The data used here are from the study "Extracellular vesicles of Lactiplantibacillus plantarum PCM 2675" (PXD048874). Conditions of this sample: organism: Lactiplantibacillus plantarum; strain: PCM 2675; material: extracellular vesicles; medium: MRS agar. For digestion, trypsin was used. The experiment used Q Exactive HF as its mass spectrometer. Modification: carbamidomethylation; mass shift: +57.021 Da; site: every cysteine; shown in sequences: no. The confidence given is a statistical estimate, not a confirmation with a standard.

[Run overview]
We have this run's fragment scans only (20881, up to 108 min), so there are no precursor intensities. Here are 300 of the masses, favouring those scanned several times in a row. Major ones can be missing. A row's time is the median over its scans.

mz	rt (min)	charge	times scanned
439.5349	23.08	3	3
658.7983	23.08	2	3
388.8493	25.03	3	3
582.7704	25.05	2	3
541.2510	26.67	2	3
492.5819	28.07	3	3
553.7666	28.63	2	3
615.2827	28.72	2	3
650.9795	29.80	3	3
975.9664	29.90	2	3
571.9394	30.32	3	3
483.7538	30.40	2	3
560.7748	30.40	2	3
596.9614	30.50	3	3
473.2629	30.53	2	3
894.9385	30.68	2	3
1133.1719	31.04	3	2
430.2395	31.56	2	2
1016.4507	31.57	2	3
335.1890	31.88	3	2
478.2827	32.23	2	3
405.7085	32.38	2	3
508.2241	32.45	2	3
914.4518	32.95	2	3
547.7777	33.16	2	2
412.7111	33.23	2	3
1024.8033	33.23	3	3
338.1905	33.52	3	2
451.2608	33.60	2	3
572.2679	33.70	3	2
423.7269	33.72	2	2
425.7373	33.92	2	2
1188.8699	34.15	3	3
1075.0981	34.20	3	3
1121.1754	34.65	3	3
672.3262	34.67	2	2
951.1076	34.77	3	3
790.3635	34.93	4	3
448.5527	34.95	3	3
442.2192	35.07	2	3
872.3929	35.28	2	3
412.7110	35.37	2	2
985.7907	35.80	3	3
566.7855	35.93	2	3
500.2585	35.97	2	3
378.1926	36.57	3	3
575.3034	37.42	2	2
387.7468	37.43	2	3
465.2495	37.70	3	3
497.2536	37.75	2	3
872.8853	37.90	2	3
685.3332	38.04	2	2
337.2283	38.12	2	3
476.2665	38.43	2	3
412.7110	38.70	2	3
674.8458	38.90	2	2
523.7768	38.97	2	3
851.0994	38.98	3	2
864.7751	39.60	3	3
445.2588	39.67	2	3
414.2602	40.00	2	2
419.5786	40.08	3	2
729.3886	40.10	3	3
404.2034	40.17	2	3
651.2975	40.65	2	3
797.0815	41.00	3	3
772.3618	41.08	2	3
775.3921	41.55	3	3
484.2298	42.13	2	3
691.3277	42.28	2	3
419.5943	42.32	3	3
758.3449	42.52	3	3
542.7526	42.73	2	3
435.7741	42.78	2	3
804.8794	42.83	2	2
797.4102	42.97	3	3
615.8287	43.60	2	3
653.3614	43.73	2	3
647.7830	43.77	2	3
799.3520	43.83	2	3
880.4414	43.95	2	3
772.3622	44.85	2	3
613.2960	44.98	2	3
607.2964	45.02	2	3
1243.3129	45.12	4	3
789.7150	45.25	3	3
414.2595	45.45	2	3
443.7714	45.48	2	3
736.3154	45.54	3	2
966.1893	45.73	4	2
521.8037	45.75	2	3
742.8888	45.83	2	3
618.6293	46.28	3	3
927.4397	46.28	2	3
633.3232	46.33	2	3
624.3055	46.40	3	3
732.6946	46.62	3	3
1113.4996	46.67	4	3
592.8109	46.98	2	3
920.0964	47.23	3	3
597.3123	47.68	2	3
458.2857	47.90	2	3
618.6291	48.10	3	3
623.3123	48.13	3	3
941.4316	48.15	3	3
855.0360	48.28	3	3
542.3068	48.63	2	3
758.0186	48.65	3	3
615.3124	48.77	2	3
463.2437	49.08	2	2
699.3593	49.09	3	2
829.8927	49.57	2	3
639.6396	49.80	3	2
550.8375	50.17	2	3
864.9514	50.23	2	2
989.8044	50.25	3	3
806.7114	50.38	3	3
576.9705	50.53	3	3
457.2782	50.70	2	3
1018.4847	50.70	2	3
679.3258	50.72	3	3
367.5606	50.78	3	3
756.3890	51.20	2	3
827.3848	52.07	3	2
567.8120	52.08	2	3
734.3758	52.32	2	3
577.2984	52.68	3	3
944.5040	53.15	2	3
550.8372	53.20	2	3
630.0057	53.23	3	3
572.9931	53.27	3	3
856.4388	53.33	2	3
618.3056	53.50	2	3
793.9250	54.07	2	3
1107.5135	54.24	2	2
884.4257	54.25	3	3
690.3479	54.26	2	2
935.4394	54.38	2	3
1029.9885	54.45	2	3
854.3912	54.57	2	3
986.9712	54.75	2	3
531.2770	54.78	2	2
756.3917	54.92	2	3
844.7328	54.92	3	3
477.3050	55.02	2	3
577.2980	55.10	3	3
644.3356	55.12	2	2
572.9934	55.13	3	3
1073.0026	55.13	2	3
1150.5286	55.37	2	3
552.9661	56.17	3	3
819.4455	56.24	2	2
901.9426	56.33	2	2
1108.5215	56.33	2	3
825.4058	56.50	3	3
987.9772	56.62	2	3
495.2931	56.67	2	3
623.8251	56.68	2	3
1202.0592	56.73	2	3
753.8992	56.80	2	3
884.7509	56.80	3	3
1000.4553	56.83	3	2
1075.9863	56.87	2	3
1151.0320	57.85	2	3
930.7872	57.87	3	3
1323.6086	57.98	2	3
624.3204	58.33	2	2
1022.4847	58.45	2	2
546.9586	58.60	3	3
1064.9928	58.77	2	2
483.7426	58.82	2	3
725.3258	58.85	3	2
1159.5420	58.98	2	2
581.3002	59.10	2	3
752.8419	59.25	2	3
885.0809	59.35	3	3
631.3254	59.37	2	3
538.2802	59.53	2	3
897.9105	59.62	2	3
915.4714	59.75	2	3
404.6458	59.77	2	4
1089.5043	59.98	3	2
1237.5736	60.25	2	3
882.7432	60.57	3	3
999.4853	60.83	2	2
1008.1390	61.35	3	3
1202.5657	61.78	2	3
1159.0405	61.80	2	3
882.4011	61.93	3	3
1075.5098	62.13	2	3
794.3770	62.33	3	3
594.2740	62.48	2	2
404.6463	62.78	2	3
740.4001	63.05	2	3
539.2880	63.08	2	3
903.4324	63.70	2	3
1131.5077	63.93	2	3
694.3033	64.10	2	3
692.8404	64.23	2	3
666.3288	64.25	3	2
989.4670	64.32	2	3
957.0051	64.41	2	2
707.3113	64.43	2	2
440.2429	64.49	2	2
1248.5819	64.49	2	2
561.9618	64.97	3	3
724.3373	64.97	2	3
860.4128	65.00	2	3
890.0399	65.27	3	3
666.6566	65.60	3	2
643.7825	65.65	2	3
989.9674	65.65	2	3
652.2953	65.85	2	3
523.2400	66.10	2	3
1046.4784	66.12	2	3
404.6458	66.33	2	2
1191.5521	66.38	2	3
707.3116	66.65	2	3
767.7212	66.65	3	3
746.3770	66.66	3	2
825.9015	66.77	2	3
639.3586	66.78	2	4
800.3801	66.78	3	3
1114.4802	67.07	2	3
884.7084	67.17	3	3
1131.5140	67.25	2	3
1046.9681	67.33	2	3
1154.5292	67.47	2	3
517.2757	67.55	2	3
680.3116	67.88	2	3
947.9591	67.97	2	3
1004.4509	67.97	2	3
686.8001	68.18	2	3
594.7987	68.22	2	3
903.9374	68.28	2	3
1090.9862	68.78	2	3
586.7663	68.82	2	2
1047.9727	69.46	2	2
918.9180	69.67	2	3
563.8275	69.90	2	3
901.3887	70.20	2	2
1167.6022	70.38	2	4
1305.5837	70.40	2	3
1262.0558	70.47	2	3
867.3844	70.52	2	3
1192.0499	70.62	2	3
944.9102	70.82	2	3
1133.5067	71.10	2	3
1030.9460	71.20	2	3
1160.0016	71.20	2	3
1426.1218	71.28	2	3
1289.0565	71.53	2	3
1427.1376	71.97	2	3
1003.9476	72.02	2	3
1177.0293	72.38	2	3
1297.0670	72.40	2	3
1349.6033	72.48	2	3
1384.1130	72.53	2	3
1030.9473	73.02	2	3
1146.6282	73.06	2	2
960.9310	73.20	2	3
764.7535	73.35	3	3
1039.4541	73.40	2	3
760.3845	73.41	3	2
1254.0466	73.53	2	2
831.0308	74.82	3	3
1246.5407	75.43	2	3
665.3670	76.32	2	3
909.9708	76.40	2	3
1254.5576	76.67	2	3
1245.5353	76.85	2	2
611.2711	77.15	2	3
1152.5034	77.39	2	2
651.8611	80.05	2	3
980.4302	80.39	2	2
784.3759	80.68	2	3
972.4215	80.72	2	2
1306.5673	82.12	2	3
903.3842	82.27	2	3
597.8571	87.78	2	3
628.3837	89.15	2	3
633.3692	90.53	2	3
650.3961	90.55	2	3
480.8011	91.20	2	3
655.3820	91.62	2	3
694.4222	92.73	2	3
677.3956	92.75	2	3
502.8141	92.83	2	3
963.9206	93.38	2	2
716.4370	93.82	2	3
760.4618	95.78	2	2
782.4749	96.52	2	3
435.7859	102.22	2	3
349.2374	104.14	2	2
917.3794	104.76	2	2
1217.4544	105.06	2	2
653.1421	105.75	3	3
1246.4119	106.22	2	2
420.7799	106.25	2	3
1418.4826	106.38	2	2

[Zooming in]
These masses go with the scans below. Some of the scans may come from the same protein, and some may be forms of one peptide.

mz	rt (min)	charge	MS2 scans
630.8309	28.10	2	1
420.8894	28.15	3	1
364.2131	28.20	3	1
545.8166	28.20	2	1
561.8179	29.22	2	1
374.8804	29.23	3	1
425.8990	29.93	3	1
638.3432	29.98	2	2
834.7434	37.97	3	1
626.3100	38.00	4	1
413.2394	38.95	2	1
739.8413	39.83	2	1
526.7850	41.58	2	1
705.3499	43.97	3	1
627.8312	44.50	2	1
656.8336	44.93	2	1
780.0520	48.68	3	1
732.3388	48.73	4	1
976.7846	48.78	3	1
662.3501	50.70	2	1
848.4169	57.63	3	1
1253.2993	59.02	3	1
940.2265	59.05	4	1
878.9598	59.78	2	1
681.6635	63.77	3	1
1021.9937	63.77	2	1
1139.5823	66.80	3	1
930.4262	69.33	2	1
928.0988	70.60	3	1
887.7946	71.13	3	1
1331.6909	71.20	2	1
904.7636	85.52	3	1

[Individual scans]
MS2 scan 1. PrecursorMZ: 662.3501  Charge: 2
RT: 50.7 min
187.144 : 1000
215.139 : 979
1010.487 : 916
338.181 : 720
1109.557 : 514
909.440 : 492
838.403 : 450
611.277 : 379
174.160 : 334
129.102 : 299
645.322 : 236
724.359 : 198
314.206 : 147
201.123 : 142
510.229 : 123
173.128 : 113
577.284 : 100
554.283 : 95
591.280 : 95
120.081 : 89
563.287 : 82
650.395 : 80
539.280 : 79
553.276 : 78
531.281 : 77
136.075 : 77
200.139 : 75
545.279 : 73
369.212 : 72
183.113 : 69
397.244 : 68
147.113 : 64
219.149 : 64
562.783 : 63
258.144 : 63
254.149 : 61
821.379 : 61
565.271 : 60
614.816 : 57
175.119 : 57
Fragment annotation:
y1+	175.119
y2+	338.181
y4+	510.229
y5+	611.277
y6+	724.359
y7+	838.403
y8+	909.440
y9+	1010.487
y10+	1109.557
b2+	215.139
b3+	314.206
y7-NH3+	821.379
b4-H2O+	397.244
a2+	187.144
internal VT-CO	173.128
internal VT-H2O	183.113
internal VT	201.123
Imm-Y	136.075
First choice: TLVTANLTGDYR [near certain]
Protein: Mucus-binding protein, LPXTG-motif cell wall anchor (lp_1643, F9UP14, Lactiplantibacillus plantarum)

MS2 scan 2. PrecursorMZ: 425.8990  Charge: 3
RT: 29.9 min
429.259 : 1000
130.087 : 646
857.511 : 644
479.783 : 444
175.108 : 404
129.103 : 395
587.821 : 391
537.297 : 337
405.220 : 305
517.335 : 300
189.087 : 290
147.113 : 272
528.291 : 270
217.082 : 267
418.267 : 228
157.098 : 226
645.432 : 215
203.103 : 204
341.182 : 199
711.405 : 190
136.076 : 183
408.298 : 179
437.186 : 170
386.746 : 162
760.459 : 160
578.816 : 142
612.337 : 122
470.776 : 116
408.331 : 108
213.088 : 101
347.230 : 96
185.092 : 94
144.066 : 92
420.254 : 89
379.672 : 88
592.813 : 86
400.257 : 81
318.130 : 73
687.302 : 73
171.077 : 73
Fragment annotation:
y1+	147.113
y3+	347.230
y4+	418.267
y5+	517.335
y6+	645.432
y7+	760.459
y8+	857.511
y8++	429.259
y9++	479.783
y10++	537.297
y11++	587.821
b2+	203.103
b3+	318.130
y1-H2O+	129.103
y1-NH3+	130.087
y4-H2O+	400.257
y8-H2O++	420.254
y9-H2O++	470.776
y10-H2O++	528.291
y11-H2O++	578.816
b2-H2O+	185.092
a2+	175.108
internal TD-CO	189.087
internal PD	213.088
internal TD	217.082
internal PDK	341.182
internal PDKVAT	612.337
First choice: TTDTPDKVATVK [near certain]
Protein: Mucus-binding protein, LPXTG-motif cell wall anchor (lp_1643, F9UP14, Lactiplantibacillus plantarum)

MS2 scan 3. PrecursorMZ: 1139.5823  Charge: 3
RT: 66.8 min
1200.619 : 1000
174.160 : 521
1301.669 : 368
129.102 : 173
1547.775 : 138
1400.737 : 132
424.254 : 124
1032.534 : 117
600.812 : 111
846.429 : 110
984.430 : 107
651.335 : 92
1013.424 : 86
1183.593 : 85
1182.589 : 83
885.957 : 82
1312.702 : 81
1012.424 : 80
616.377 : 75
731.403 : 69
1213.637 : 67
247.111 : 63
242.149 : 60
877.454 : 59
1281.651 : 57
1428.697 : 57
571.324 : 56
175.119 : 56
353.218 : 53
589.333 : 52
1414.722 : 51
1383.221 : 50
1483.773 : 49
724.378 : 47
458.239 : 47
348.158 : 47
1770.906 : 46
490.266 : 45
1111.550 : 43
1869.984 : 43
Fragment annotation:
y1+	175.119
y5+	616.377
y6+	731.403
y7+	846.429
y9+	1032.534
y11+	1200.619
y11++	600.812
y12+	1301.669
y12++	651.335
y13+	1400.737
y14+	1547.775
y27++	1414.722
b3+	242.149
b6+	589.333
b12+	1213.637
b13+	1312.702
b18+	1770.906
b18++	885.957
b19+	1869.984
y11-NH3+	1183.593
y14-CH4SO+	1483.773
b5-H2O+	458.239
b6-H2O+	571.324
b18-NH3++	877.454
internal VM[Oxidation]	247.111
internal M[Oxidation]VT	348.158
First choice: VAAFSIPGYHAVVTGTQAVM[Oxidation]VTPASVDDVQTIR [very likely]
Protein: Mucus-binding protein, LPXTG-motif cell wall anchor (lp_1643, F9UP14, Lactiplantibacillus plantarum)

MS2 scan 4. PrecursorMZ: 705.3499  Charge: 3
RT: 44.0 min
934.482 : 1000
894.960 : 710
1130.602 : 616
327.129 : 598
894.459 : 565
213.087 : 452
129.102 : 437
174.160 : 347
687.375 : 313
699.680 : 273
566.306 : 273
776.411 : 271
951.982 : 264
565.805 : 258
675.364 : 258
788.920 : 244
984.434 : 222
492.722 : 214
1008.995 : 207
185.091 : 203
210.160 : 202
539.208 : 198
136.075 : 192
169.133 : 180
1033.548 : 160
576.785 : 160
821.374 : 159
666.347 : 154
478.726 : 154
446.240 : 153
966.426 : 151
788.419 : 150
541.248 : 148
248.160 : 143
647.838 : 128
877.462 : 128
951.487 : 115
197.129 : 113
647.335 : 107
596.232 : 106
Fragment annotation:
y2+	248.160
y6+	675.364
y7+	776.411
y8+	877.462
y9+	934.482
y10+	1033.548
y11+	1130.602
y11++	565.805
y12++	647.335
y15++	788.419
y17++	894.459
y18++	951.487
y19++	1008.995
b2+	213.087
b3+	327.129
b5+	539.208
b6+	596.232
b8+	821.374
b9+	984.434
b9++	492.722
b10++	541.248
y1-H2O+	129.102
b9-H2O+	966.426
a2+	185.091
p-NH3+++	699.680
internal PV-CO	169.133
internal PV	197.129
internal GPKY	446.240
Imm-Y	136.075
y11++ iso1	566.306
y12++ iso1	647.838
y15++ iso1	788.920
y17++ iso1	894.960
First choice: PDNPDGPKYPVGTTAQDLTK [near certain]
Protein: Mucus-binding protein, LPXTG-motif cell wall anchor (lp_1643, F9UP14, Lactiplantibacillus plantarum)

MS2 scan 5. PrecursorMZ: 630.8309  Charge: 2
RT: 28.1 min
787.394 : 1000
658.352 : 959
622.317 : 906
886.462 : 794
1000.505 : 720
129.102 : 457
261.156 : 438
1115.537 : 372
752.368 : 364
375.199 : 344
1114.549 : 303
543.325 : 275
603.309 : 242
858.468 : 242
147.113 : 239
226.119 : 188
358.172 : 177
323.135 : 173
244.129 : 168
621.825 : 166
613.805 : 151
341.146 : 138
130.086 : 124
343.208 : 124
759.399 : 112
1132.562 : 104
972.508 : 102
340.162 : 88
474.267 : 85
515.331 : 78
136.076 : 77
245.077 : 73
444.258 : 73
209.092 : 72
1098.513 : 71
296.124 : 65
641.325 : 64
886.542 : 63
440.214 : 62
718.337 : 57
Fragment annotation:
y1+	147.113
y2+	261.156
y3+	375.199
y4+	474.267
y5+	603.309
y6+	718.337
b3+	343.208
b4+	444.258
b5+	543.325
b6+	658.352
b7+	787.394
b8+	886.462
b9+	1000.505
b10+	1114.549
y1-H2O+	129.102
y1-NH3+	130.086
y2-NH3+	244.129
y3-NH3+	358.172
b6-NH3+	641.325
a5+	515.331
a7+	759.399
a8+	858.468
a9+	972.508
p-H2O++	621.825
p-NH3++	622.317
internal DE	245.077
First choice: RSVTVDEVNNK [near certain]
Protein: Mucus-binding protein, LPXTG-motif cell wall anchor (lp_1643, F9UP14, Lactiplantibacillus plantarum)

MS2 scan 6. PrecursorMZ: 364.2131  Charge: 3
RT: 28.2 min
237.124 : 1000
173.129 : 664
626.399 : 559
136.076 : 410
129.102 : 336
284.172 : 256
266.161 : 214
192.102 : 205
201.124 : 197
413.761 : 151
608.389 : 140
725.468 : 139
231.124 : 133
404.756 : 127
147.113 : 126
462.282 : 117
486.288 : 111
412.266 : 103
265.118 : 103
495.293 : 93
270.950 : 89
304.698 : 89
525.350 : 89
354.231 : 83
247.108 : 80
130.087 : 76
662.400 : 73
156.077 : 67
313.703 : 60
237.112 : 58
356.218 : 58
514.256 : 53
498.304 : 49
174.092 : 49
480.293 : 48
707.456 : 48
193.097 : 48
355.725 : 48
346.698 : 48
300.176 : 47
Fragment annotation:
y1+	147.113
y2+	284.172
y3+	412.266
y4+	525.350
y5+	626.399
y5++	313.703
y6+	725.468
y7++	413.761
y8++	495.293
b2+	265.118
y1-H2O+	129.102
y1-NH3+	130.087
y2-H2O+	266.161
y5-H2O+	608.389
y5-H2O++	304.698
y6-H2O+	707.456
y6-H2O++	354.231
y7-H2O++	404.756
y8-H2O++	486.288
b2-H2O+	247.108
a2+	237.124
internal TV-CO	173.129
internal TV	201.124
internal TLKH	480.293
Imm-Y	136.076
First choice: TYTVTLKHK [near certain]
Protein: Mucus-binding protein, LPXTG-motif cell wall anchor (lp_1643, F9UP14, Lactiplantibacillus plantarum)

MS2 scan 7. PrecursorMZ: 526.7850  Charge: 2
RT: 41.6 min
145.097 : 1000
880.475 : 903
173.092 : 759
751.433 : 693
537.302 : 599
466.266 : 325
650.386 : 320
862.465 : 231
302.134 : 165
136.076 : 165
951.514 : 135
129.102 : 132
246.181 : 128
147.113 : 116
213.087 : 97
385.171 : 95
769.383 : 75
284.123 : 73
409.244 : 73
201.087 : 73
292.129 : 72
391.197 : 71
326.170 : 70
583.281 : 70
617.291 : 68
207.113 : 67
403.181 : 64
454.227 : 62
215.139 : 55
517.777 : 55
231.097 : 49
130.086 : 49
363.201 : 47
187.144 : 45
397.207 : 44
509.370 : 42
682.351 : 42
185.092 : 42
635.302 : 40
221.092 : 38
Fragment annotation:
y1+	147.113
y2+	246.181
y3+	409.244
y4+	466.266
y5+	537.302
y6+	650.386
y7+	751.433
y8+	880.475
y9+	951.514
b2+	173.092
b3+	302.134
b4+	403.181
y1-H2O+	129.102
y1-NH3+	130.086
y8-H2O+	862.465
b3-H2O+	284.123
b4-H2O+	385.171
a2+	145.097
p-H2O++	517.777
internal TI-CO	187.144
internal AE	201.087
internal ET-H2O	213.087
internal TI	215.139
internal GY	221.092
internal ET	231.097
internal AGY	292.129
internal AGYV	391.197
Imm-Y	136.076
First choice: TAETIAGYVK [near certain]
Protein: Mucus-binding protein, LPXTG-motif cell wall anchor (lp_1643, F9UP14, Lactiplantibacillus plantarum)

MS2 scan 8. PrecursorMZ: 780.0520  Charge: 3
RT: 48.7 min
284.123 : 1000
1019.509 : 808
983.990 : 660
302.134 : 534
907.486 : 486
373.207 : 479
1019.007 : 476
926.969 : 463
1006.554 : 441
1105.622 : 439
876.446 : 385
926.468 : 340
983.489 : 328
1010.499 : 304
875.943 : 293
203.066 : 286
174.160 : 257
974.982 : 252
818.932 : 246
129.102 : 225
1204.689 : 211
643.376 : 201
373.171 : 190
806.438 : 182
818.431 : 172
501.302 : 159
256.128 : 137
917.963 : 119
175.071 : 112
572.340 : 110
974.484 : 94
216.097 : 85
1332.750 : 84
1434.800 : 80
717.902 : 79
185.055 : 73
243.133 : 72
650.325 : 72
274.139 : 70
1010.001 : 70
Fragment annotation:
y3+	373.207
y4+	501.302
y5+	572.340
y6+	643.376
y7+	806.438
y8+	907.486
y9+	1006.554
y10+	1105.622
y11+	1204.689
y12+	1332.750
y15++	818.431
y16++	875.943
y17++	926.468
y19++	1019.007
b2+	203.066
b3+	302.134
b4+	373.171
y1-H2O+	129.102
y17-NH3++	917.963
y18-NH3++	974.982
y19-H2O++	1010.001
y19-NH3++	1010.499
b2-H2O+	185.055
b3-H2O+	284.123
a2+	175.071
a3+	274.139
internal NT	216.097
y15++ iso1	818.932
y16++ iso1	876.446
y17++ iso1	926.969
y19++ iso1	1019.509
First choice: DSVANTDSDTQVVVTYAAKPEK [near certain]
Protein: Mucus-binding protein, LPXTG-motif cell wall anchor (lp_1643, F9UP14, Lactiplantibacillus plantarum)

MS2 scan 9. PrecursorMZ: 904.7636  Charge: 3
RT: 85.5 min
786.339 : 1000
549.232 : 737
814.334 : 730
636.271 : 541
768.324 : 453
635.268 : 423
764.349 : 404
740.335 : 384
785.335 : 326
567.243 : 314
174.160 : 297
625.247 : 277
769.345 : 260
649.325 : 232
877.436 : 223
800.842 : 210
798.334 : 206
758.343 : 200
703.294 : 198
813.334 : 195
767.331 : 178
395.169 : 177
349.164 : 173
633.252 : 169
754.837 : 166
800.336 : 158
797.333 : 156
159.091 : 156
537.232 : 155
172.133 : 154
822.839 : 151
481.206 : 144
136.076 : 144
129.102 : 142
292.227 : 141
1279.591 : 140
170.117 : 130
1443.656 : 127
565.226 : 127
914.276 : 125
Fragment annotation:
y7+	649.325
y8+	764.349
y9+	877.436
y12+	1279.591
Imm-Y	136.076
Imm-W	159.091
First choice: DATIDEVEPTVVYTDWLDGTSATGR with an M+1 precursor [toss-up]
Protein: Mucus-binding protein, LPXTG-motif cell wall anchor (lp_1643, F9UP14, Lactiplantibacillus plantarum), if the peptide is right

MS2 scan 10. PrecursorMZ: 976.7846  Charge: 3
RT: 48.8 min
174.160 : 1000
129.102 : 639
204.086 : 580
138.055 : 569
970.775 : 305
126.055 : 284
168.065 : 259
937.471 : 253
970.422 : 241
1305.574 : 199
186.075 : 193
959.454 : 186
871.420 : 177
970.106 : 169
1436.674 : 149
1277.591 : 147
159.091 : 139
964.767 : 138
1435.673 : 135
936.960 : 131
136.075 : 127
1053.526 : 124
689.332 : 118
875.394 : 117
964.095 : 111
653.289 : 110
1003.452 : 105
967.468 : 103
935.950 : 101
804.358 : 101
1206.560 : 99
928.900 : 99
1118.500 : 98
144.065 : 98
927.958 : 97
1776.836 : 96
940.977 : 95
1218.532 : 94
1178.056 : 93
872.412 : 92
Fragment annotation:
y5+	689.332
y6+	804.358
y7+	875.394
y8+	1003.452
y10+	1218.532
y11+	1305.574
y11++	653.289
b8+	871.420
b13+	1435.673
b10-H2O+	1053.526
p-H2O+++	970.106
Imm-Y	136.075
Imm-W	159.091
b13+ iso1	1436.674
First choice: RVDQVTGDVTYSNWSTNQADHTFER with an M+2 precursor [very likely]
Protein: Mucus-binding protein, LPXTG-motif cell wall anchor (lp_1643, F9UP14, Lactiplantibacillus plantarum)

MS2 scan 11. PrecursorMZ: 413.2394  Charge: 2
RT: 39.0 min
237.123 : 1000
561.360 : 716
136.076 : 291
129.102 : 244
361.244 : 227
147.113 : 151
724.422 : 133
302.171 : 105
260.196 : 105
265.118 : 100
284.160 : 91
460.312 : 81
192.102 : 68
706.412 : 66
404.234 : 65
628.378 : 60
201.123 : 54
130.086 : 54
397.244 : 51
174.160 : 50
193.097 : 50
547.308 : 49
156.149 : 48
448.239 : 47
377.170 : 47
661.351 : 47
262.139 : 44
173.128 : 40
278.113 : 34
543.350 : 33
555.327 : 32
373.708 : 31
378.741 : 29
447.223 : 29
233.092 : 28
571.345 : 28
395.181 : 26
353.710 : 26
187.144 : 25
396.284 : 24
Compared with scan 6, the neutral mass is about 265.15 Da lighter. Recurring here: that scan's b2+ and y1+. Shifted by that mass: scan 6's y4+ to 260.196 (y2+ here), y5+ to 361.244 (y3+ here), y6+ to 460.312 (y4+ here).
Fragment annotation:
y1+	147.113
y2+	260.196
y3+	361.244
y4+	460.312
y5+	561.360
y6+	724.422
b2+	265.118
y1-H2O+	129.102
y1-NH3+	130.086
y5-H2O+	543.350
y6-H2O+	706.412
y6-H2O++	353.710
b4-H2O+	447.223
b6-H2O+	661.351
a2+	237.123
p-H2O++	404.234
internal TV-CO	173.128
internal TV	201.123
internal TVT-H2O	284.160
internal TVT	302.171
Imm-Y	136.076
First choice: TYTVTLK [near certain]
Protein: Mucus-binding protein, LPXTG-motif cell wall anchor (lp_1643, F9UP14, Lactiplantibacillus plantarum)

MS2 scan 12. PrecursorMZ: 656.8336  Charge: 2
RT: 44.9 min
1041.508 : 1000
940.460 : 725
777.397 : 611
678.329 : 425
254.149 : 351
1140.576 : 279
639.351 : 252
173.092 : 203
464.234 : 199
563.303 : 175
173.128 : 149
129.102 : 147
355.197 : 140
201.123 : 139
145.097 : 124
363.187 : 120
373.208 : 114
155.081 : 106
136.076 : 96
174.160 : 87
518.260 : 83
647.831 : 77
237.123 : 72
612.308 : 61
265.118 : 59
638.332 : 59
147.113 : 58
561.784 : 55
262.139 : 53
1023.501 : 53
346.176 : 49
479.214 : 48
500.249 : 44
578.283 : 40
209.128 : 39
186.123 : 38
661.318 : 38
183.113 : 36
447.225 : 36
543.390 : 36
Fragment annotation:
y1+	147.113
y2+	262.139
y3+	363.187
y4+	464.234
y5+	563.303
y6+	678.329
y7+	777.397
y8+	940.460
y9+	1041.508
y10+	1140.576
b2+	173.092
b4+	373.208
y1-H2O+	129.102
y9-H2O+	1023.501
y10-H2O++	561.784
y11-H2O++	612.308
b2-H2O+	155.081
b3-H2O+	254.149
b4-H2O+	355.197
b5-H2O+	518.260
a2+	145.097
p-H2O++	647.831
internal TV-CO	173.128
internal TV-H2O	183.113
internal TV	201.123
internal TY-CO	237.123
internal TY	265.118
internal TYVD	479.214
Imm-Y	136.076
First choice: ATVTYVDVTTDK [near certain]
Protein: Mucus-binding protein, LPXTG-motif cell wall anchor (lp_1643, F9UP14, Lactiplantibacillus plantarum)

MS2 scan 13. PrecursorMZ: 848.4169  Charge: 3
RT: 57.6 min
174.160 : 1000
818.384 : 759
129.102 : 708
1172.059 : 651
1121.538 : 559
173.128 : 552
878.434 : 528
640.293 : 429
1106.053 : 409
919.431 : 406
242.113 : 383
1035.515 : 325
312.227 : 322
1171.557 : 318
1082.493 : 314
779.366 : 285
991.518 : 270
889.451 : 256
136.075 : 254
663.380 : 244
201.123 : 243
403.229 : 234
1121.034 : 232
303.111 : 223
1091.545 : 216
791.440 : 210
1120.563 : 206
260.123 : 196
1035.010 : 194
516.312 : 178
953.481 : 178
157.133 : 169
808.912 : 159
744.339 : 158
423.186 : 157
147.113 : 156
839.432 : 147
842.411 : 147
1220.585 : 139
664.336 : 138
Fragment annotation:
y1+	147.113
y16++	889.451
y17++	953.481
y18++	1035.010
y20++	1121.034
y21++	1171.557
b2+	201.123
y1-H2O+	129.102
a2+	173.128
p-NH3+++	842.411
Imm-Y	136.075
y18++ iso1	1035.515
y20++ iso1	1121.538
y21++ iso1	1172.059
First choice: SLTGDYQTTSSYRTAETIASYVK with an M+1 precursor [very likely]
Protein: Mucus-binding protein, LPXTG-motif cell wall anchor (lp_1643, F9UP14, Lactiplantibacillus plantarum)

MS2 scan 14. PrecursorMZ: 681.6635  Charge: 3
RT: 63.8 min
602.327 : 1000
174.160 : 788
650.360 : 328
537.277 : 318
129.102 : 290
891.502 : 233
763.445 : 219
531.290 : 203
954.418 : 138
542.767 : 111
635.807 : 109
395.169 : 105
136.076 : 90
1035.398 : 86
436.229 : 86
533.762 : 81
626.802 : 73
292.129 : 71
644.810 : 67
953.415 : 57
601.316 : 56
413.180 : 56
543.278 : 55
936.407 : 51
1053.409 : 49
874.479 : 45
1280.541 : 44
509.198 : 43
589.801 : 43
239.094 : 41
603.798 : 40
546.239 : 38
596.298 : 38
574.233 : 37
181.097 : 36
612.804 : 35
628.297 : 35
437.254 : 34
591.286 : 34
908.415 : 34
Fragment annotation:
y3+	436.229
y4+	537.277
y5+	650.360
y6+	763.445
y7+	891.502
b2+	292.129
b11+	1053.409
b13+	1280.541
y7-NH3+	874.479
y7-H2O++	437.254
b11-H2O+	1035.398
Imm-Y	136.076
First choice: YQN[Deamidated]GASAGTDSVQLITFNR [likely]
Protein: Mucus-binding protein, LPXTG-motif cell wall anchor (lp_1643, F9UP14, Lactiplantibacillus plantarum), if the peptide is right

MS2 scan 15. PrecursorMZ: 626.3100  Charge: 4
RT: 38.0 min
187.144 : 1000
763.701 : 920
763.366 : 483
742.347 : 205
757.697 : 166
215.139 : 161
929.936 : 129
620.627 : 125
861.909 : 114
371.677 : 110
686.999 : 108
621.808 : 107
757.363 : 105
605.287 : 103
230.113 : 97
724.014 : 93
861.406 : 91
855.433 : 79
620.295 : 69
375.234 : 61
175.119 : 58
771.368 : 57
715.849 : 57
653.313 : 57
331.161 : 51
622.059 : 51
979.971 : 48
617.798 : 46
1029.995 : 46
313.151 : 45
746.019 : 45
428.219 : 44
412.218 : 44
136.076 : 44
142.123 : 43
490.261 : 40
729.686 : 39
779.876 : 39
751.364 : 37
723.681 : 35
Fragment annotation:
y1+	175.119
y3+	375.234
y4+	490.261
y5+	605.287
y6+	742.347
y6++	371.677
y7+	855.433
y7++	428.219
y11++	621.808
y13++	715.849
y14++	779.876
y15++	861.406
y16++	929.936
y16+++	620.295
y17+++	653.313
y18++	1029.995
y18+++	686.999
y19+++	729.686
y20+++	763.366
b2+	215.139
y14-NH3++	771.368
b14-H2O++	751.364
a2+	187.144
p-NH3++++	622.059
internal TQ	230.113
internal TQT-H2O	313.151
internal TQT	331.161
Imm-Y	136.076
y16+++ iso1	620.627
y20+++ iso1	763.701
y15++ iso1	861.909
First choice: TITQTVHYQSTTGTQLHDDTVR [near certain]
Protein: Mucus-binding protein, LPXTG-motif cell wall anchor (lp_1643, F9UP14, Lactiplantibacillus plantarum)

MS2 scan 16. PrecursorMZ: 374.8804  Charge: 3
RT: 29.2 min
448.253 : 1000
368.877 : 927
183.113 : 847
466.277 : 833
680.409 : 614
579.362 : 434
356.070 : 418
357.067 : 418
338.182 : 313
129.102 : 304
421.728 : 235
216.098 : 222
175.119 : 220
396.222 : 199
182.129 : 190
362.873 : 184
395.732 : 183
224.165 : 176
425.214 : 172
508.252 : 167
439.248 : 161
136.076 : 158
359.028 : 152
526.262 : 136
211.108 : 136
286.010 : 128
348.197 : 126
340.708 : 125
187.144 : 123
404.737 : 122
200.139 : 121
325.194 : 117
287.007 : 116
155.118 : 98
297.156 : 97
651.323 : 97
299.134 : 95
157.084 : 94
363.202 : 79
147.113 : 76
Fragment annotation:
y1+	175.119
y2+	338.182
y3+	466.277
y4+	579.362
y5+	680.409
y5++	340.708
y6++	404.737
y7++	448.253
y6-H2O++	395.732
y6-NH3++	396.222
y7-H2O++	439.248
b2-NH3+	211.108
b3-H2O+	297.156
b4-H2O+	425.214
b5-H2O+	526.262
a2+	200.139
p-H2O+++	368.877
internal SQ	216.098
Imm-Y	136.076
First choice: QVSQTIKYR [near certain]
Protein: Mucus-binding protein, LPXTG-motif cell wall anchor (lp_1643, F9UP14, Lactiplantibacillus plantarum)

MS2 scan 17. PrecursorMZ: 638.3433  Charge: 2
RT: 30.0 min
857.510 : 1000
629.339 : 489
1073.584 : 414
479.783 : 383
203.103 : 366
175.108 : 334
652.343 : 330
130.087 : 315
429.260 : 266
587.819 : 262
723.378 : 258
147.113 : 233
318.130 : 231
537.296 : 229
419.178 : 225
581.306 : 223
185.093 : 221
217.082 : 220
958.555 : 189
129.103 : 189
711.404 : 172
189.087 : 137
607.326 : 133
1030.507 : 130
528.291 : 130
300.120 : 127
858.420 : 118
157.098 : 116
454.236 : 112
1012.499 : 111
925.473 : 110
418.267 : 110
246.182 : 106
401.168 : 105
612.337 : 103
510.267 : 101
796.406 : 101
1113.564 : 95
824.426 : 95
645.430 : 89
Same neutral mass as scan 2, at another charge and at about the same time. The peaks in common include that scan's y1+, y4+, y6+, y8+, y8++, y9++, y10++ and y11++.
Fragment annotation:
y1+	147.113
y2+	246.182
y4+	418.267
y6+	645.430
y8+	857.510
y8++	429.260
y9+	958.555
y9++	479.783
y10+	1073.584
y10++	537.296
y11++	587.819
b2+	203.103
b3+	318.130
b4+	419.178
b8+	858.420
b10+	1030.507
y1-H2O+	129.103
y1-NH3+	130.087
y10-H2O++	528.291
b2-H2O+	185.093
b3-H2O+	300.120
b4-H2O+	401.168
b10-H2O+	1012.499
a2+	175.108
p-H2O++	629.339
internal TD-CO	189.087
internal TD	217.082
internal PDKVAT	612.337
First choice: TTDTPDKVATVK [near certain]
Protein: Mucus-binding protein, LPXTG-motif cell wall anchor (lp_1643, F9UP14, Lactiplantibacillus plantarum)

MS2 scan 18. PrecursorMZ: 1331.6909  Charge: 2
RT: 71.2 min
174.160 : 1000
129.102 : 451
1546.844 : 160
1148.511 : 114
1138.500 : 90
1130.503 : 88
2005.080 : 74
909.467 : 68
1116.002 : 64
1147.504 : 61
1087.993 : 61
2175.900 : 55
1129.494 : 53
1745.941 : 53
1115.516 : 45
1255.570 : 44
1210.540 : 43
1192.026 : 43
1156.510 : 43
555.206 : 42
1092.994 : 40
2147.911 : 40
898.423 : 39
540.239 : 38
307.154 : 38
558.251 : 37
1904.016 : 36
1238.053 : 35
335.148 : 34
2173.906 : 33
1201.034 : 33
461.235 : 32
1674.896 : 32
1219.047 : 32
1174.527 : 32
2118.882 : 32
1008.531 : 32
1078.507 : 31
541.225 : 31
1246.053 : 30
Fragment annotation:
y4+	461.235
y8+	909.467
y9+	1008.531
y14+	1546.844
y15+	1674.896
y16+	1745.941
y18+	1904.016
y19+	2005.080
b6+	558.251
y1-H2O+	129.102
b6-H2O+	540.239
b6-NH3+	541.225
b10-H2O+	898.423
First choice: VTGNDAVTSAAQPTNIIVTYAINAEK with an M+1 precursor [toss-up]; VTGNDAVTSAAQPTNIIVTYALNAEK with an M+1 precursor [toss-up]
Protein: Mucus-binding protein, LPXTG-motif cell wall anchor (lp_1643, F9UP14, Lactiplantibacillus plantarum)

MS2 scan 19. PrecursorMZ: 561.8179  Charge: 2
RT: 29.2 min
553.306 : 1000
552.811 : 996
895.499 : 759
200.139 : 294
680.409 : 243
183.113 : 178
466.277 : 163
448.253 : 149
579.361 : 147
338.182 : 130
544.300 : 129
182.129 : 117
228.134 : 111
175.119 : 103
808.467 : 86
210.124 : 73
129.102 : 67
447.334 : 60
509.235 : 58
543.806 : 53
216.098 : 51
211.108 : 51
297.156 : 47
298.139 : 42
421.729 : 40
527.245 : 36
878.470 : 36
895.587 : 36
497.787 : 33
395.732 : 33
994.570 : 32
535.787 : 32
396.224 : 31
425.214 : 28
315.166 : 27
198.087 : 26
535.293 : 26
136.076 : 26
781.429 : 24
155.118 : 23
The same neutral mass as scan 16, in a different charge state and at about the same time. Shared peaks include scan 16's y1+, y2+, y3+, y4+, y5+ and y7++.
Fragment annotation:
y1+	175.119
y2+	338.182
y3+	466.277
y4+	579.361
y5+	680.409
y6+	808.467
y7+	895.499
y7++	448.253
y8+	994.570
y8++	497.787
b2+	228.134
b3+	315.166
y6-H2O++	395.732
y6-NH3++	396.224
y7-NH3+	878.470
b2-H2O+	210.124
b2-NH3+	211.108
b3-H2O+	297.156
b3-NH3+	298.139
b4-H2O+	425.214
b5-NH3+	527.245
a2+	200.139
p-H2O++	552.811
p-NH3++	553.306
internal SQ-H2O	198.087
internal SQ	216.098
Imm-Y	136.076
First choice: QVSQTIKYR [near certain]
Protein: Mucus-binding protein, LPXTG-motif cell wall anchor (lp_1643, F9UP14, Lactiplantibacillus plantarum)

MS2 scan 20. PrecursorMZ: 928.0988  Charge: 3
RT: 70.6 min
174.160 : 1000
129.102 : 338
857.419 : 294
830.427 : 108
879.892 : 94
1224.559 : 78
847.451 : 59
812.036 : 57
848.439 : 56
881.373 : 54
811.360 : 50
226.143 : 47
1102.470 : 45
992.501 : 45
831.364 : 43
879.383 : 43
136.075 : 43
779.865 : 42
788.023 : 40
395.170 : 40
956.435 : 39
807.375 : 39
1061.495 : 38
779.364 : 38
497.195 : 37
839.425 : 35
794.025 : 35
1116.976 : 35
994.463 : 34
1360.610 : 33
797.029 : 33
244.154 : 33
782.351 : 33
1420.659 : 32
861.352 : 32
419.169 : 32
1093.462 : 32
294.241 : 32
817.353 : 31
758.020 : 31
Fragment annotation:
y8+	956.435
y12+	1360.610
b9+	1061.495
b10+	1224.559
b12+	1420.659
y1-H2O+	129.102
Imm-Y	136.075
First choice: NGYELVRDNYPVSGM[Oxidation]LFDVDDFAK with an M+2 precursor [toss-up]
Protein: Mucus-binding protein, LPXTG-motif cell wall anchor (lp_1643, F9UP14, Lactiplantibacillus plantarum), if the peptide is right

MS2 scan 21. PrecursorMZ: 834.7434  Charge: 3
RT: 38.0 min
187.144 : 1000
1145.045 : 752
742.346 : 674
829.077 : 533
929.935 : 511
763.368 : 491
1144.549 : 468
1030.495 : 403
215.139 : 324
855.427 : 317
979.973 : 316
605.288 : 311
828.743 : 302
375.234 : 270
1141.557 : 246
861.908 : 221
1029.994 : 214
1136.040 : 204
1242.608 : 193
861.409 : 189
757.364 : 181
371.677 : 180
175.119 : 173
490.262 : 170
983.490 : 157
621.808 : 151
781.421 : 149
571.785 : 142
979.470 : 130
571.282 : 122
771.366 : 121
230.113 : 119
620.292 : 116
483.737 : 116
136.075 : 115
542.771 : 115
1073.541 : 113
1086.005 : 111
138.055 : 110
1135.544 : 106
Same neutral mass as scan 15, in a different charge state and at about the same time. Recurring here: scan 15's y6+, y6++, y7+, y11++, y15++, y16++, y18++ and y20+++.
Fragment annotation:
y1+	175.119
y3+	375.234
y4+	490.262
y5+	605.288
y6+	742.346
y6++	371.677
y7+	855.427
y8+	983.490
y9++	542.771
y10+	1141.557
y10++	571.282
y11+	1242.608
y11++	621.808
y15++	861.409
y16++	929.935
y17++	979.470
y18++	1029.994
y20++	1144.549
y20+++	763.368
b2+	215.139
b7+	781.421
y8-NH3++	483.737
y14-NH3++	771.366
y20-H2O++	1135.544
y20-NH3++	1136.040
a2+	187.144
p-H2O+++	828.743
p-NH3+++	829.077
internal TQ	230.113
Imm-Y	136.075
y10++ iso1	571.785
y15++ iso1	861.908
y18++ iso1	1030.495
y20++ iso1	1145.045
First choice: TITQTVHYQSTTGTQLHDDTVR [near certain]
Protein: Mucus-binding protein, LPXTG-motif cell wall anchor (lp_1643, F9UP14, Lactiplantibacillus plantarum)

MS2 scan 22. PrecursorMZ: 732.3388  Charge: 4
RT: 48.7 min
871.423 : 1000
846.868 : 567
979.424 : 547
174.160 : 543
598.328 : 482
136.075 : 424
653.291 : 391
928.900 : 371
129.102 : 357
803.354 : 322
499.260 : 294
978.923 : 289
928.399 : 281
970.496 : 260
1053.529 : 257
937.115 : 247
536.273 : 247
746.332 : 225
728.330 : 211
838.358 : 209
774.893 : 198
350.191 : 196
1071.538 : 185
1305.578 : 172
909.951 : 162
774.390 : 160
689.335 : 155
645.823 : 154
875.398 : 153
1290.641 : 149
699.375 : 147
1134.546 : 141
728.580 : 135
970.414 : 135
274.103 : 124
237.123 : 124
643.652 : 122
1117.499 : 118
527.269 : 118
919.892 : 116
Fragment annotation:
y5+	689.335
y7+	875.398
y9+	1117.499
y11+	1305.578
y11++	653.291
y12++	746.332
y13++	803.354
y14++	846.868
y15++	928.399
y16++	978.923
b4+	499.260
b5+	598.328
b6+	699.375
b6++	350.191
b8+	871.423
b9+	970.496
b10+	1071.538
b10++	536.273
y14-NH3++	838.358
y15-NH3++	919.892
y16-NH3++	970.414
b10-H2O+	1053.529
b10-H2O++	527.269
internal TGD	274.103
Imm-Y	136.075
y15++ iso1	928.900
y16++ iso1	979.424
First choice: RVDQVTGDVTYSNWSTNQADHTFER [near certain]
Protein: Mucus-binding protein, LPXTG-motif cell wall anchor (lp_1643, F9UP14, Lactiplantibacillus plantarum)

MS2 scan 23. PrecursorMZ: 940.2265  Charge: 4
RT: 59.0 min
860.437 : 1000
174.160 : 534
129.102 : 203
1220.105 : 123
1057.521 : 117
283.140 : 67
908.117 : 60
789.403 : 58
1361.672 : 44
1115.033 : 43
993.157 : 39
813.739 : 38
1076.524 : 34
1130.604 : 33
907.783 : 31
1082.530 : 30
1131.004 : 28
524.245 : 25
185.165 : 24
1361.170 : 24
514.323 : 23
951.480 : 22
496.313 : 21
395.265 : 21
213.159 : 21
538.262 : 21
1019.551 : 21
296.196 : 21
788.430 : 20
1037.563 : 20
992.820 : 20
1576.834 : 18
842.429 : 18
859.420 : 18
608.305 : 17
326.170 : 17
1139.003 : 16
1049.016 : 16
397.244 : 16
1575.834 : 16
Fragment annotation:
y11+	1130.604
y15+	1575.834
y18++	951.480
y20++	1057.521
y21++	1115.033
y23++	1220.105
y23+++	813.739
y26++	1361.170
y26+++	907.783
y29+++	992.820
b2+	213.159
b5+	514.323
b11+	1037.563
y1-H2O+	129.102
y8-NH3+	860.437
y20-NH3++	1049.016
b3-H2O+	296.196
b4-H2O+	395.265
b5-H2O+	496.313
b11-H2O+	1019.551
a2+	185.165
internal PGQ	283.140
internal PID	326.170
internal PGNPGT	524.245
internal PGTPGQ	538.262
internal PGQPID	608.305
y26+++ iso1	908.117
y29+++ iso1	993.157
y26++ iso1	1361.672
y15+ iso1	1576.834
First choice: LVTVTPGNPGTPGQPIDPDNPDGPKYPVGTTAQDLTK [very likely]
Protein: Mucus-binding protein, LPXTG-motif cell wall anchor (lp_1643, F9UP14, Lactiplantibacillus plantarum)

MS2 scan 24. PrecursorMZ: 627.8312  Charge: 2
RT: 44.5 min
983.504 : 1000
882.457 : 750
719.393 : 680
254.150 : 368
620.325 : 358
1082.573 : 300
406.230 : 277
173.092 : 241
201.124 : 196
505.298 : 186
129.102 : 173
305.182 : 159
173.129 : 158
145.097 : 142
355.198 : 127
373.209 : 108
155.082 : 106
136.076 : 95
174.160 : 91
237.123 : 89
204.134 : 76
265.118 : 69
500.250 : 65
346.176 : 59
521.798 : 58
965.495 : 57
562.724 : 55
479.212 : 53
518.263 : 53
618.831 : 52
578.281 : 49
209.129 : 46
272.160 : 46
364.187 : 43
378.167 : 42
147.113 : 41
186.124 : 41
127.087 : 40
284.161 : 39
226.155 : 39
Fragment annotation:
y1+	147.113
y2+	204.134
y3+	305.182
y4+	406.230
y5+	505.298
y6+	620.325
y7+	719.393
y8+	882.457
y9+	983.504
y10+	1082.573
b2+	173.092
b3+	272.160
b4+	373.209
y1-H2O+	129.102
y2-H2O+	186.124
y9-H2O+	965.495
b2-H2O+	155.082
b3-H2O+	254.150
b4-H2O+	355.198
b5-H2O+	518.263
a2+	145.097
p-H2O++	618.831
internal TV-CO	173.129
internal TV	201.124
internal TY-CO	237.123
internal TY	265.118
internal VTY-H2O	346.176
internal VTY	364.187
internal YVD	378.167
internal TYVD	479.212
Imm-Y	136.076
First choice: ATVTYVDVTTGK [near certain]
Protein: Mucus-binding protein, LPXTG-motif cell wall anchor (lp_1643, F9UP14, Lactiplantibacillus plantarum)

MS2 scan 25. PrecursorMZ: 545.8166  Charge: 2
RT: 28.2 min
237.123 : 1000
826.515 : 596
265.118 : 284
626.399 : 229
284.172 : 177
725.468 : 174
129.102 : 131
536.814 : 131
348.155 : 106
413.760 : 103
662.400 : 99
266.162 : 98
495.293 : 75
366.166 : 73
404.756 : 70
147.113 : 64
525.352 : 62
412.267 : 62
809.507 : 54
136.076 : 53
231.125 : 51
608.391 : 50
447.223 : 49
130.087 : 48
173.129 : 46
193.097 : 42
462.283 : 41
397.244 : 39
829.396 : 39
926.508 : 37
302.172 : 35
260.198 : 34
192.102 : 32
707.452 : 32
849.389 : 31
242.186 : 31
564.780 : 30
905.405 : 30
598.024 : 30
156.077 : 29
Same neutral mass as scan 6, at another charge and at about the same time. Shared peaks include scan 6's y1+, y2+, y3+, y4+, y5+, y6+, y7++ and y8++.
Fragment annotation:
y1+	147.113
y2+	284.172
y3+	412.267
y4+	525.352
y5+	626.399
y6+	725.468
y7+	826.515
y7++	413.760
y8++	495.293
b2+	265.118
b3+	366.166
y1-H2O+	129.102
y1-NH3+	130.087
y2-H2O+	266.162
y5-H2O+	608.391
y6-H2O+	707.452
y7-H2O++	404.756
b3-H2O+	348.155
b4-H2O+	447.223
b8-H2O+	926.508
a2+	237.123
p-H2O++	536.814
internal LK	242.186
internal TVT	302.172
Imm-Y	136.076
First choice: TYTVTLKHK [near certain]
Protein: Mucus-binding protein, LPXTG-motif cell wall anchor (lp_1643, F9UP14, Lactiplantibacillus plantarum)

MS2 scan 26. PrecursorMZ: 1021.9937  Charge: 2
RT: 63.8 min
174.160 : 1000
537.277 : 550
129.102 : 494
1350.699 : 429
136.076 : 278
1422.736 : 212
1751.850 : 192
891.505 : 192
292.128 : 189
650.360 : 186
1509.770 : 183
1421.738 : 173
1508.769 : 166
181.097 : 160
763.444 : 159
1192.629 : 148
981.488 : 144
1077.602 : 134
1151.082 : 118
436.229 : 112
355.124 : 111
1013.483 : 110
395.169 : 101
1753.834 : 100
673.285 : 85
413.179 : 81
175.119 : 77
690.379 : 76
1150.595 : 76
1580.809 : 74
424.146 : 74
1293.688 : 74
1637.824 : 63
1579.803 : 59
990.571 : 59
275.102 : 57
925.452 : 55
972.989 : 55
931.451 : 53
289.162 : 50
Fragment annotation:
y1+	175.119
y2+	289.162
y3+	436.229
y4+	537.277
y5+	650.360
y6+	763.444
y7+	891.505
y8+	990.571
y9+	1077.602
y10+	1192.629
y11+	1293.688
y12+	1350.699
y13+	1421.738
y14+	1508.769
y15+	1579.803
y17+	1751.850
b2+	292.128
y18-H2O++	931.451
b2-NH3+	275.102
p-NH3++	1013.483
Imm-Y	136.076
y13+ iso1	1422.736
y14+ iso1	1509.770
y15+ iso1	1580.809
First choice: YQN[Deamidated]GASAGTDSVQLITFNR [very likely]
Protein: Mucus-binding protein, LPXTG-motif cell wall anchor (lp_1643, F9UP14, Lactiplantibacillus plantarum)

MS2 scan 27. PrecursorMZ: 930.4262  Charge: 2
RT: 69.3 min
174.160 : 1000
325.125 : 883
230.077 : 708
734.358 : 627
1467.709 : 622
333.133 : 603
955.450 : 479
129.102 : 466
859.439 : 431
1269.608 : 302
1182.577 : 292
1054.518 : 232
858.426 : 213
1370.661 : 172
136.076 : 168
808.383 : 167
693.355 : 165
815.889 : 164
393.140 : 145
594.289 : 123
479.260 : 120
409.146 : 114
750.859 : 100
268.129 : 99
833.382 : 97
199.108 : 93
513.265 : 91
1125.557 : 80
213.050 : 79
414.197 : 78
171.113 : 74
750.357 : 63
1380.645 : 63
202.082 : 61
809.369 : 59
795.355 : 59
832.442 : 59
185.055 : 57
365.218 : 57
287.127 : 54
Fragment annotation:
y3+	365.218
y4+	479.260
y5+	594.289
y6+	693.355
y7+	808.383
y8+	955.450
y9+	1054.518
y10+	1125.557
y11+	1182.577
y12+	1269.608
y13+	1370.661
y14+	1467.709
y14++	734.358
y15++	815.889
b2+	230.077
b3+	393.140
y1-H2O+	129.102
b2-NH3+	213.050
a2+	202.082
internal AV	171.113
internal PT	199.108
internal PTSGA	414.197
internal PTSGAV	513.265
Imm-Y	136.076
First choice: DNYPTSGAVFDVDNFAK [near certain]
Protein: Mucus-binding protein, LPXTG-motif cell wall anchor (lp_1643, F9UP14, Lactiplantibacillus plantarum) (or a close relative)

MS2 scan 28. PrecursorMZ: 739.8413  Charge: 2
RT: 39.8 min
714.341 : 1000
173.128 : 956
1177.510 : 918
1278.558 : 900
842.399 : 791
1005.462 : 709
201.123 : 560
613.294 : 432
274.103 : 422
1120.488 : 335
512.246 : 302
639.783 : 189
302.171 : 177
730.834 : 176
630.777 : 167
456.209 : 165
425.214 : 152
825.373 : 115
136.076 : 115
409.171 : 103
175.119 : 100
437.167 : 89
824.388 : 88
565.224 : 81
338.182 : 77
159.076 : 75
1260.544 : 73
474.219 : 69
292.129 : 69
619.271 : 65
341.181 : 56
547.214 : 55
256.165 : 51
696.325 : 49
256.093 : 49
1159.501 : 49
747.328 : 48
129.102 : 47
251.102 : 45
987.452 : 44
Fragment annotation:
y1+	175.119
y2+	338.182
y3+	425.214
y4+	512.246
y5+	613.294
y6+	714.341
y7+	842.399
y8+	1005.462
y9+	1120.488
y10+	1177.510
y11+	1278.558
y11++	639.783
y12++	696.325
b2+	201.123
b3+	302.171
b5+	474.219
y7-H2O+	824.388
y7-NH3+	825.373
y8-H2O+	987.452
y10-H2O+	1159.501
y11-H2O+	1260.544
y11-H2O++	630.777
b4-H2O+	341.181
b5-H2O+	456.209
b6-H2O+	619.271
b7-H2O+	747.328
a2+	173.128
p-H2O++	730.834
internal TG	159.076
internal SY	251.102
internal TGD-H2O	256.093
internal TGD	274.103
internal YQ	292.129
internal TGDY	437.167
Imm-Y	136.076
First choice: SLTGDYQTTSSYR [near certain]
Protein: Mucus-binding protein, LPXTG-motif cell wall anchor (lp_1643, F9UP14, Lactiplantibacillus plantarum)

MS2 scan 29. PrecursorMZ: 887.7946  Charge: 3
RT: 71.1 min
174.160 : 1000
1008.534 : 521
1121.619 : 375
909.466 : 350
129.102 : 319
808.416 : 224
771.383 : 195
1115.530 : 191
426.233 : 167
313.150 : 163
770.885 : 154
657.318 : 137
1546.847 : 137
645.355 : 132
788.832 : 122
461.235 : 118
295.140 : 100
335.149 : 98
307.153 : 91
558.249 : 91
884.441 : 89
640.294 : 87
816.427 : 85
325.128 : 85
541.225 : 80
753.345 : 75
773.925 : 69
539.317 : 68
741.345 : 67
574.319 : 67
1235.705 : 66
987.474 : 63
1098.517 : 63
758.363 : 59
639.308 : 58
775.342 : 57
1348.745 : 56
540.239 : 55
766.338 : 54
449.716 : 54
Fragment annotation:
y4+	461.235
y5+	574.319
y6+	645.355
y7+	808.416
y8+	909.466
y9+	1008.534
y10+	1121.619
y12+	1348.745
y14+	1546.847
y14++	773.925
b6+	558.249
b7+	657.318
b8+	758.363
b11+	987.474
b12+	1115.530
y1-H2O+	129.102
b6-H2O+	540.239
b6-NH3+	541.225
b7-H2O+	639.308
b7-NH3+	640.294
b8-NH3+	741.345
internal PTN-H2O	295.140
internal PTN	313.150
internal PTNI	426.233
internal PTNII	539.317
First choice: VTGNDAVTSAAQPTNIIVTYAINAEK [toss-up]; VTGNDAVTSAAQPTNIIVTYALNAEK [toss-up]
Protein: Mucus-binding protein, LPXTG-motif cell wall anchor (lp_1643, F9UP14, Lactiplantibacillus plantarum)

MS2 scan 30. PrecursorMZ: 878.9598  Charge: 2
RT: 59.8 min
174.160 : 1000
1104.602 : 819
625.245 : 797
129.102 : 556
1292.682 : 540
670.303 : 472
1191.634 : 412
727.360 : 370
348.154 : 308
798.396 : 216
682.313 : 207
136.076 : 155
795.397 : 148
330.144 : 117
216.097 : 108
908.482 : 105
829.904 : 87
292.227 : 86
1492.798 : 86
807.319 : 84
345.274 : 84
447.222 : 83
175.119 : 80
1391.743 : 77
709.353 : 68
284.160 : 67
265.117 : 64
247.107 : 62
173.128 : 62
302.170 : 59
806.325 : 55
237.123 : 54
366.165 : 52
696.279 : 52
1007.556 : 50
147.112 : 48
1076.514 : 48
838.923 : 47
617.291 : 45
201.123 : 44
Fragment annotation:
y1+	175.119
y6+	682.313
y7+	795.397
y8+	908.482
y9+	1007.556
y10+	1104.602
y11+	1191.634
y12+	1292.682
y13+	1391.743
y14+	1492.798
b2+	265.117
b3+	366.165
b2-H2O+	247.107
b3-H2O+	348.154
b4-H2O+	447.222
a2+	237.123
internal TV-CO	173.128
internal TV	201.123
internal SPV	284.160
internal TTV	302.170
Imm-Y	136.076
First choice: YTTVTSPVIIGYTADR [near certain]
Protein: Mucus-binding protein, LPXTG-motif cell wall anchor (lp_1643, F9UP14, Lactiplantibacillus plantarum)

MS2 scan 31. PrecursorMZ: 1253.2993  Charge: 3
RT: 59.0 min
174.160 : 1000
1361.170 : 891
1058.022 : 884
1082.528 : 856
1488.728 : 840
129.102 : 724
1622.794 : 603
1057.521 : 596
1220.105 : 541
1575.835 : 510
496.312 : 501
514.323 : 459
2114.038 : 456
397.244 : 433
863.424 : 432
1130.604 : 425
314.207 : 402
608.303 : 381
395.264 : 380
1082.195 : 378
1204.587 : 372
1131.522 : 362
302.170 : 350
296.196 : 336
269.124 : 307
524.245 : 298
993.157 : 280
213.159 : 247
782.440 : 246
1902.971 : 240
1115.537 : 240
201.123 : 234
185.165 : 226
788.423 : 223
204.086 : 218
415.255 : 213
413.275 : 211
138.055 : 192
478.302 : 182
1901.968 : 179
Same neutral mass as scan 23, in a different charge state and at about the same time. The peaks in common include that scan's b2+, b5+, y11+, y15+, y20++, y23++ and y26++.
Fragment annotation:
y11+	1130.604
y15+	1575.835
y15++	788.423
y18+	1901.968
y20+	2114.038
y20++	1057.521
y23++	1220.105
y26++	1361.170
y29++	1488.728
y32++	1622.794
b2+	213.159
b3+	314.207
b4+	413.275
b5+	514.323
b8+	782.440
y1-H2O+	129.102
b3-H2O+	296.196
b4-H2O+	395.264
b5-H2O+	496.312
a2+	185.165
internal VT	201.123
internal PGN	269.124
internal TVT	302.170
internal PGNPGT	524.245
internal PGQPID	608.303
y20++ iso1	1058.022
y18+ iso1	1902.971
First choice: LVTVTPGNPGTPGQPIDPDNPDGPKYPVGTTAQDLTK [very likely]
Protein: Mucus-binding protein, LPXTG-motif cell wall anchor (lp_1643, F9UP14, Lactiplantibacillus plantarum)

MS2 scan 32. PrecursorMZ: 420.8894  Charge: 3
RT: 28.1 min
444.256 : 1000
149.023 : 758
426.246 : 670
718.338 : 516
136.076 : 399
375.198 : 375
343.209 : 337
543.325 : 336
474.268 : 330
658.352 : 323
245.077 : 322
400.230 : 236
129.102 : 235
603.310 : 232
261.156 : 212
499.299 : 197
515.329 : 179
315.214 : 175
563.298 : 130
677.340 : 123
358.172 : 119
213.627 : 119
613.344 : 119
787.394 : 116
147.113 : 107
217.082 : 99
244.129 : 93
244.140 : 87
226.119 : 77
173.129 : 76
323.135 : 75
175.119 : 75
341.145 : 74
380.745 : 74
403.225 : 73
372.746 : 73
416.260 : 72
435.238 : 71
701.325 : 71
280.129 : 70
Same neutral mass as scan 5, in a different charge state and at about the same time. Recurring here: scan 5's b6+, b7+, y1+, y2+, y3+, y4+, y5+ and y6+.
Fragment annotation:
y1+	147.113
y2+	261.156
y3+	375.198
y4+	474.268
y5+	603.310
y6+	718.338
b2+	244.140
b3+	343.209
b4+	444.256
b5+	543.325
b6+	658.352
b7+	787.394
y1-H2O+	129.102
y2-NH3+	244.129
y3-NH3+	358.172
b4-H2O+	426.246
b4-H2O++	213.627
a3+	315.214
a4+	416.260
a5+	515.329
internal DE-CO	217.082
internal DE	245.077
First choice: RSVTVDEVNNK [near certain]
Protein: Mucus-binding protein, LPXTG-motif cell wall anchor (lp_1643, F9UP14, Lactiplantibacillus plantarum)

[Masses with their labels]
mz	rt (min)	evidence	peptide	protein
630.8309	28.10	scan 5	RSVTVDEVNNK	Mucus-binding protein, LPXTG-motif cell wall anchor (F9UP14)
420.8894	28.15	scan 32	RSVTVDEVNNK	Mucus-binding protein, LPXTG-motif cell wall anchor (F9UP14)
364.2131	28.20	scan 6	TYTVTLKHK	Mucus-binding protein, LPXTG-motif cell wall anchor (F9UP14)
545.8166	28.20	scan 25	TYTVTLKHK	Mucus-binding protein, LPXTG-motif cell wall anchor (F9UP14)
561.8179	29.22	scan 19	QVSQTIKYR	Mucus-binding protein, LPXTG-motif cell wall anchor (F9UP14)
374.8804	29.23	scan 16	QVSQTIKYR	Mucus-binding protein, LPXTG-motif cell wall anchor (F9UP14)
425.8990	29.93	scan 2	TTDTPDKVATVK	Mucus-binding protein, LPXTG-motif cell wall anchor (F9UP14)
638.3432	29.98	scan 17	TTDTPDKVATVK	Mucus-binding protein, LPXTG-motif cell wall anchor (F9UP14)
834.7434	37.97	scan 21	TITQTVHYQSTTGTQLHDDTVR	Mucus-binding protein, LPXTG-motif cell wall anchor (F9UP14)
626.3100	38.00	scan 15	TITQTVHYQSTTGTQLHDDTVR	Mucus-binding protein, LPXTG-motif cell wall anchor (F9UP14)
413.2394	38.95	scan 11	TYTVTLK	Mucus-binding protein, LPXTG-motif cell wall anchor (F9UP14)
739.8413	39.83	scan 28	SLTGDYQTTSSYR	Mucus-binding protein, LPXTG-motif cell wall anchor (F9UP14)
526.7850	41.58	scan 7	TAETIAGYVK	Mucus-binding protein, LPXTG-motif cell wall anchor (F9UP14)
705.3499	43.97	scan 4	PDNPDGPKYPVGTTAQDLTK	Mucus-binding protein, LPXTG-motif cell wall anchor (F9UP14)
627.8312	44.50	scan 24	ATVTYVDVTTGK	Mucus-binding protein, LPXTG-motif cell wall anchor (F9UP14)
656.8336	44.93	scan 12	ATVTYVDVTTDK	Mucus-binding protein, LPXTG-motif cell wall anchor (F9UP14)
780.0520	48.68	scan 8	DSVANTDSDTQVVVTYAAKPEK	Mucus-binding protein, LPXTG-motif cell wall anchor (F9UP14)
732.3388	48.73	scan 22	RVDQVTGDVTYSNWSTNQADHTFER	Mucus-binding protein, LPXTG-motif cell wall anchor (F9UP14)
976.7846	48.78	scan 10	RVDQVTGDVTYSNWSTNQADHTFER with an M+2 precursor	Mucus-binding protein, LPXTG-motif cell wall anchor (F9UP14)
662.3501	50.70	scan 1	TLVTANLTGDYR	Mucus-binding protein, LPXTG-motif cell wall anchor (F9UP14)
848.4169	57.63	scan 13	SLTGDYQTTSSYRTAETIASYVK with an M+1 precursor	Mucus-binding protein, LPXTG-motif cell wall anchor (F9UP14)
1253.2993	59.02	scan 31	LVTVTPGNPGTPGQPIDPDNPDGPKYPVGTTAQDLTK	Mucus-binding protein, LPXTG-motif cell wall anchor (F9UP14)
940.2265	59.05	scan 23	LVTVTPGNPGTPGQPIDPDNPDGPKYPVGTTAQDLTK	Mucus-binding protein, LPXTG-motif cell wall anchor (F9UP14)
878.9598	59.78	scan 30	YTTVTSPVIIGYTADR	Mucus-binding protein, LPXTG-motif cell wall anchor (F9UP14)
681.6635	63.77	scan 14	YQN[Deamidated]GASAGTDSVQLITFNR (uncertain)	Mucus-binding protein, LPXTG-motif cell wall anchor (F9UP14), if the peptide is right
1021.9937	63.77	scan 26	YQN[Deamidated]GASAGTDSVQLITFNR	Mucus-binding protein, LPXTG-motif cell wall anchor (F9UP14)
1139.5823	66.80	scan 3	VAAFSIPGYHAVVTGTQAVM[Oxidation]VTPASVDDVQTIR	Mucus-binding protein, LPXTG-motif cell wall anchor (F9UP14)
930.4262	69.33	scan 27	DNYPTSGAVFDVDNFAK	Mucus-binding protein, LPXTG-motif cell wall anchor (F9UP14) (or a close relative)
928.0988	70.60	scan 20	NGYELVRDNYPVSGM[Oxidation]LFDVDDFAK with an M+2 precursor (uncertain)	Mucus-binding protein, LPXTG-motif cell wall anchor (F9UP14), if the peptide is right
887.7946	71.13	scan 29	VTGNDAVTSAAQPTNIIVTYAINAEK (I or L uncertain)	Mucus-binding protein, LPXTG-motif cell wall anchor (F9UP14)
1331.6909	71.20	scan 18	VTGNDAVTSAAQPTNIIVTYAINAEK with an M+1 precursor (I or L uncertain)	Mucus-binding protein, LPXTG-motif cell wall anchor (F9UP14)
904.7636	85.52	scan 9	DATIDEVEPTVVYTDWLDGTSATGR with an M+1 precursor (uncertain)	Mucus-binding protein, LPXTG-motif cell wall anchor (F9UP14), if the peptide is right

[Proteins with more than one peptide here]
- Scans 1, 2, 3, 4, 5, 6, 7, 8, 10, 11, 12, 13, 15, 16, 17, 18, 19, 21, 22, 23, 24, 25, 26, 27, 28, 29, 30, 31 and 32: 21 peptides of Mucus-binding protein, LPXTG-motif cell wall anchor (lp_1643, F9UP14, Lactiplantibacillus plantarum). These scans cover residues 1422-1432, 1492-1503, 1509-1531, 1539-1564, 1582-1610, 1677-1698, 1711-1722, 1729-1738, 1772-1808, 1818-1836, 1862-1877, 1880-1917, 1987-2008, 2017-2074 and 2103-2114 of its 2219 residues. 1 of the peptides could also come from a close relative. Scans 9, 14 and 20 may belong here too.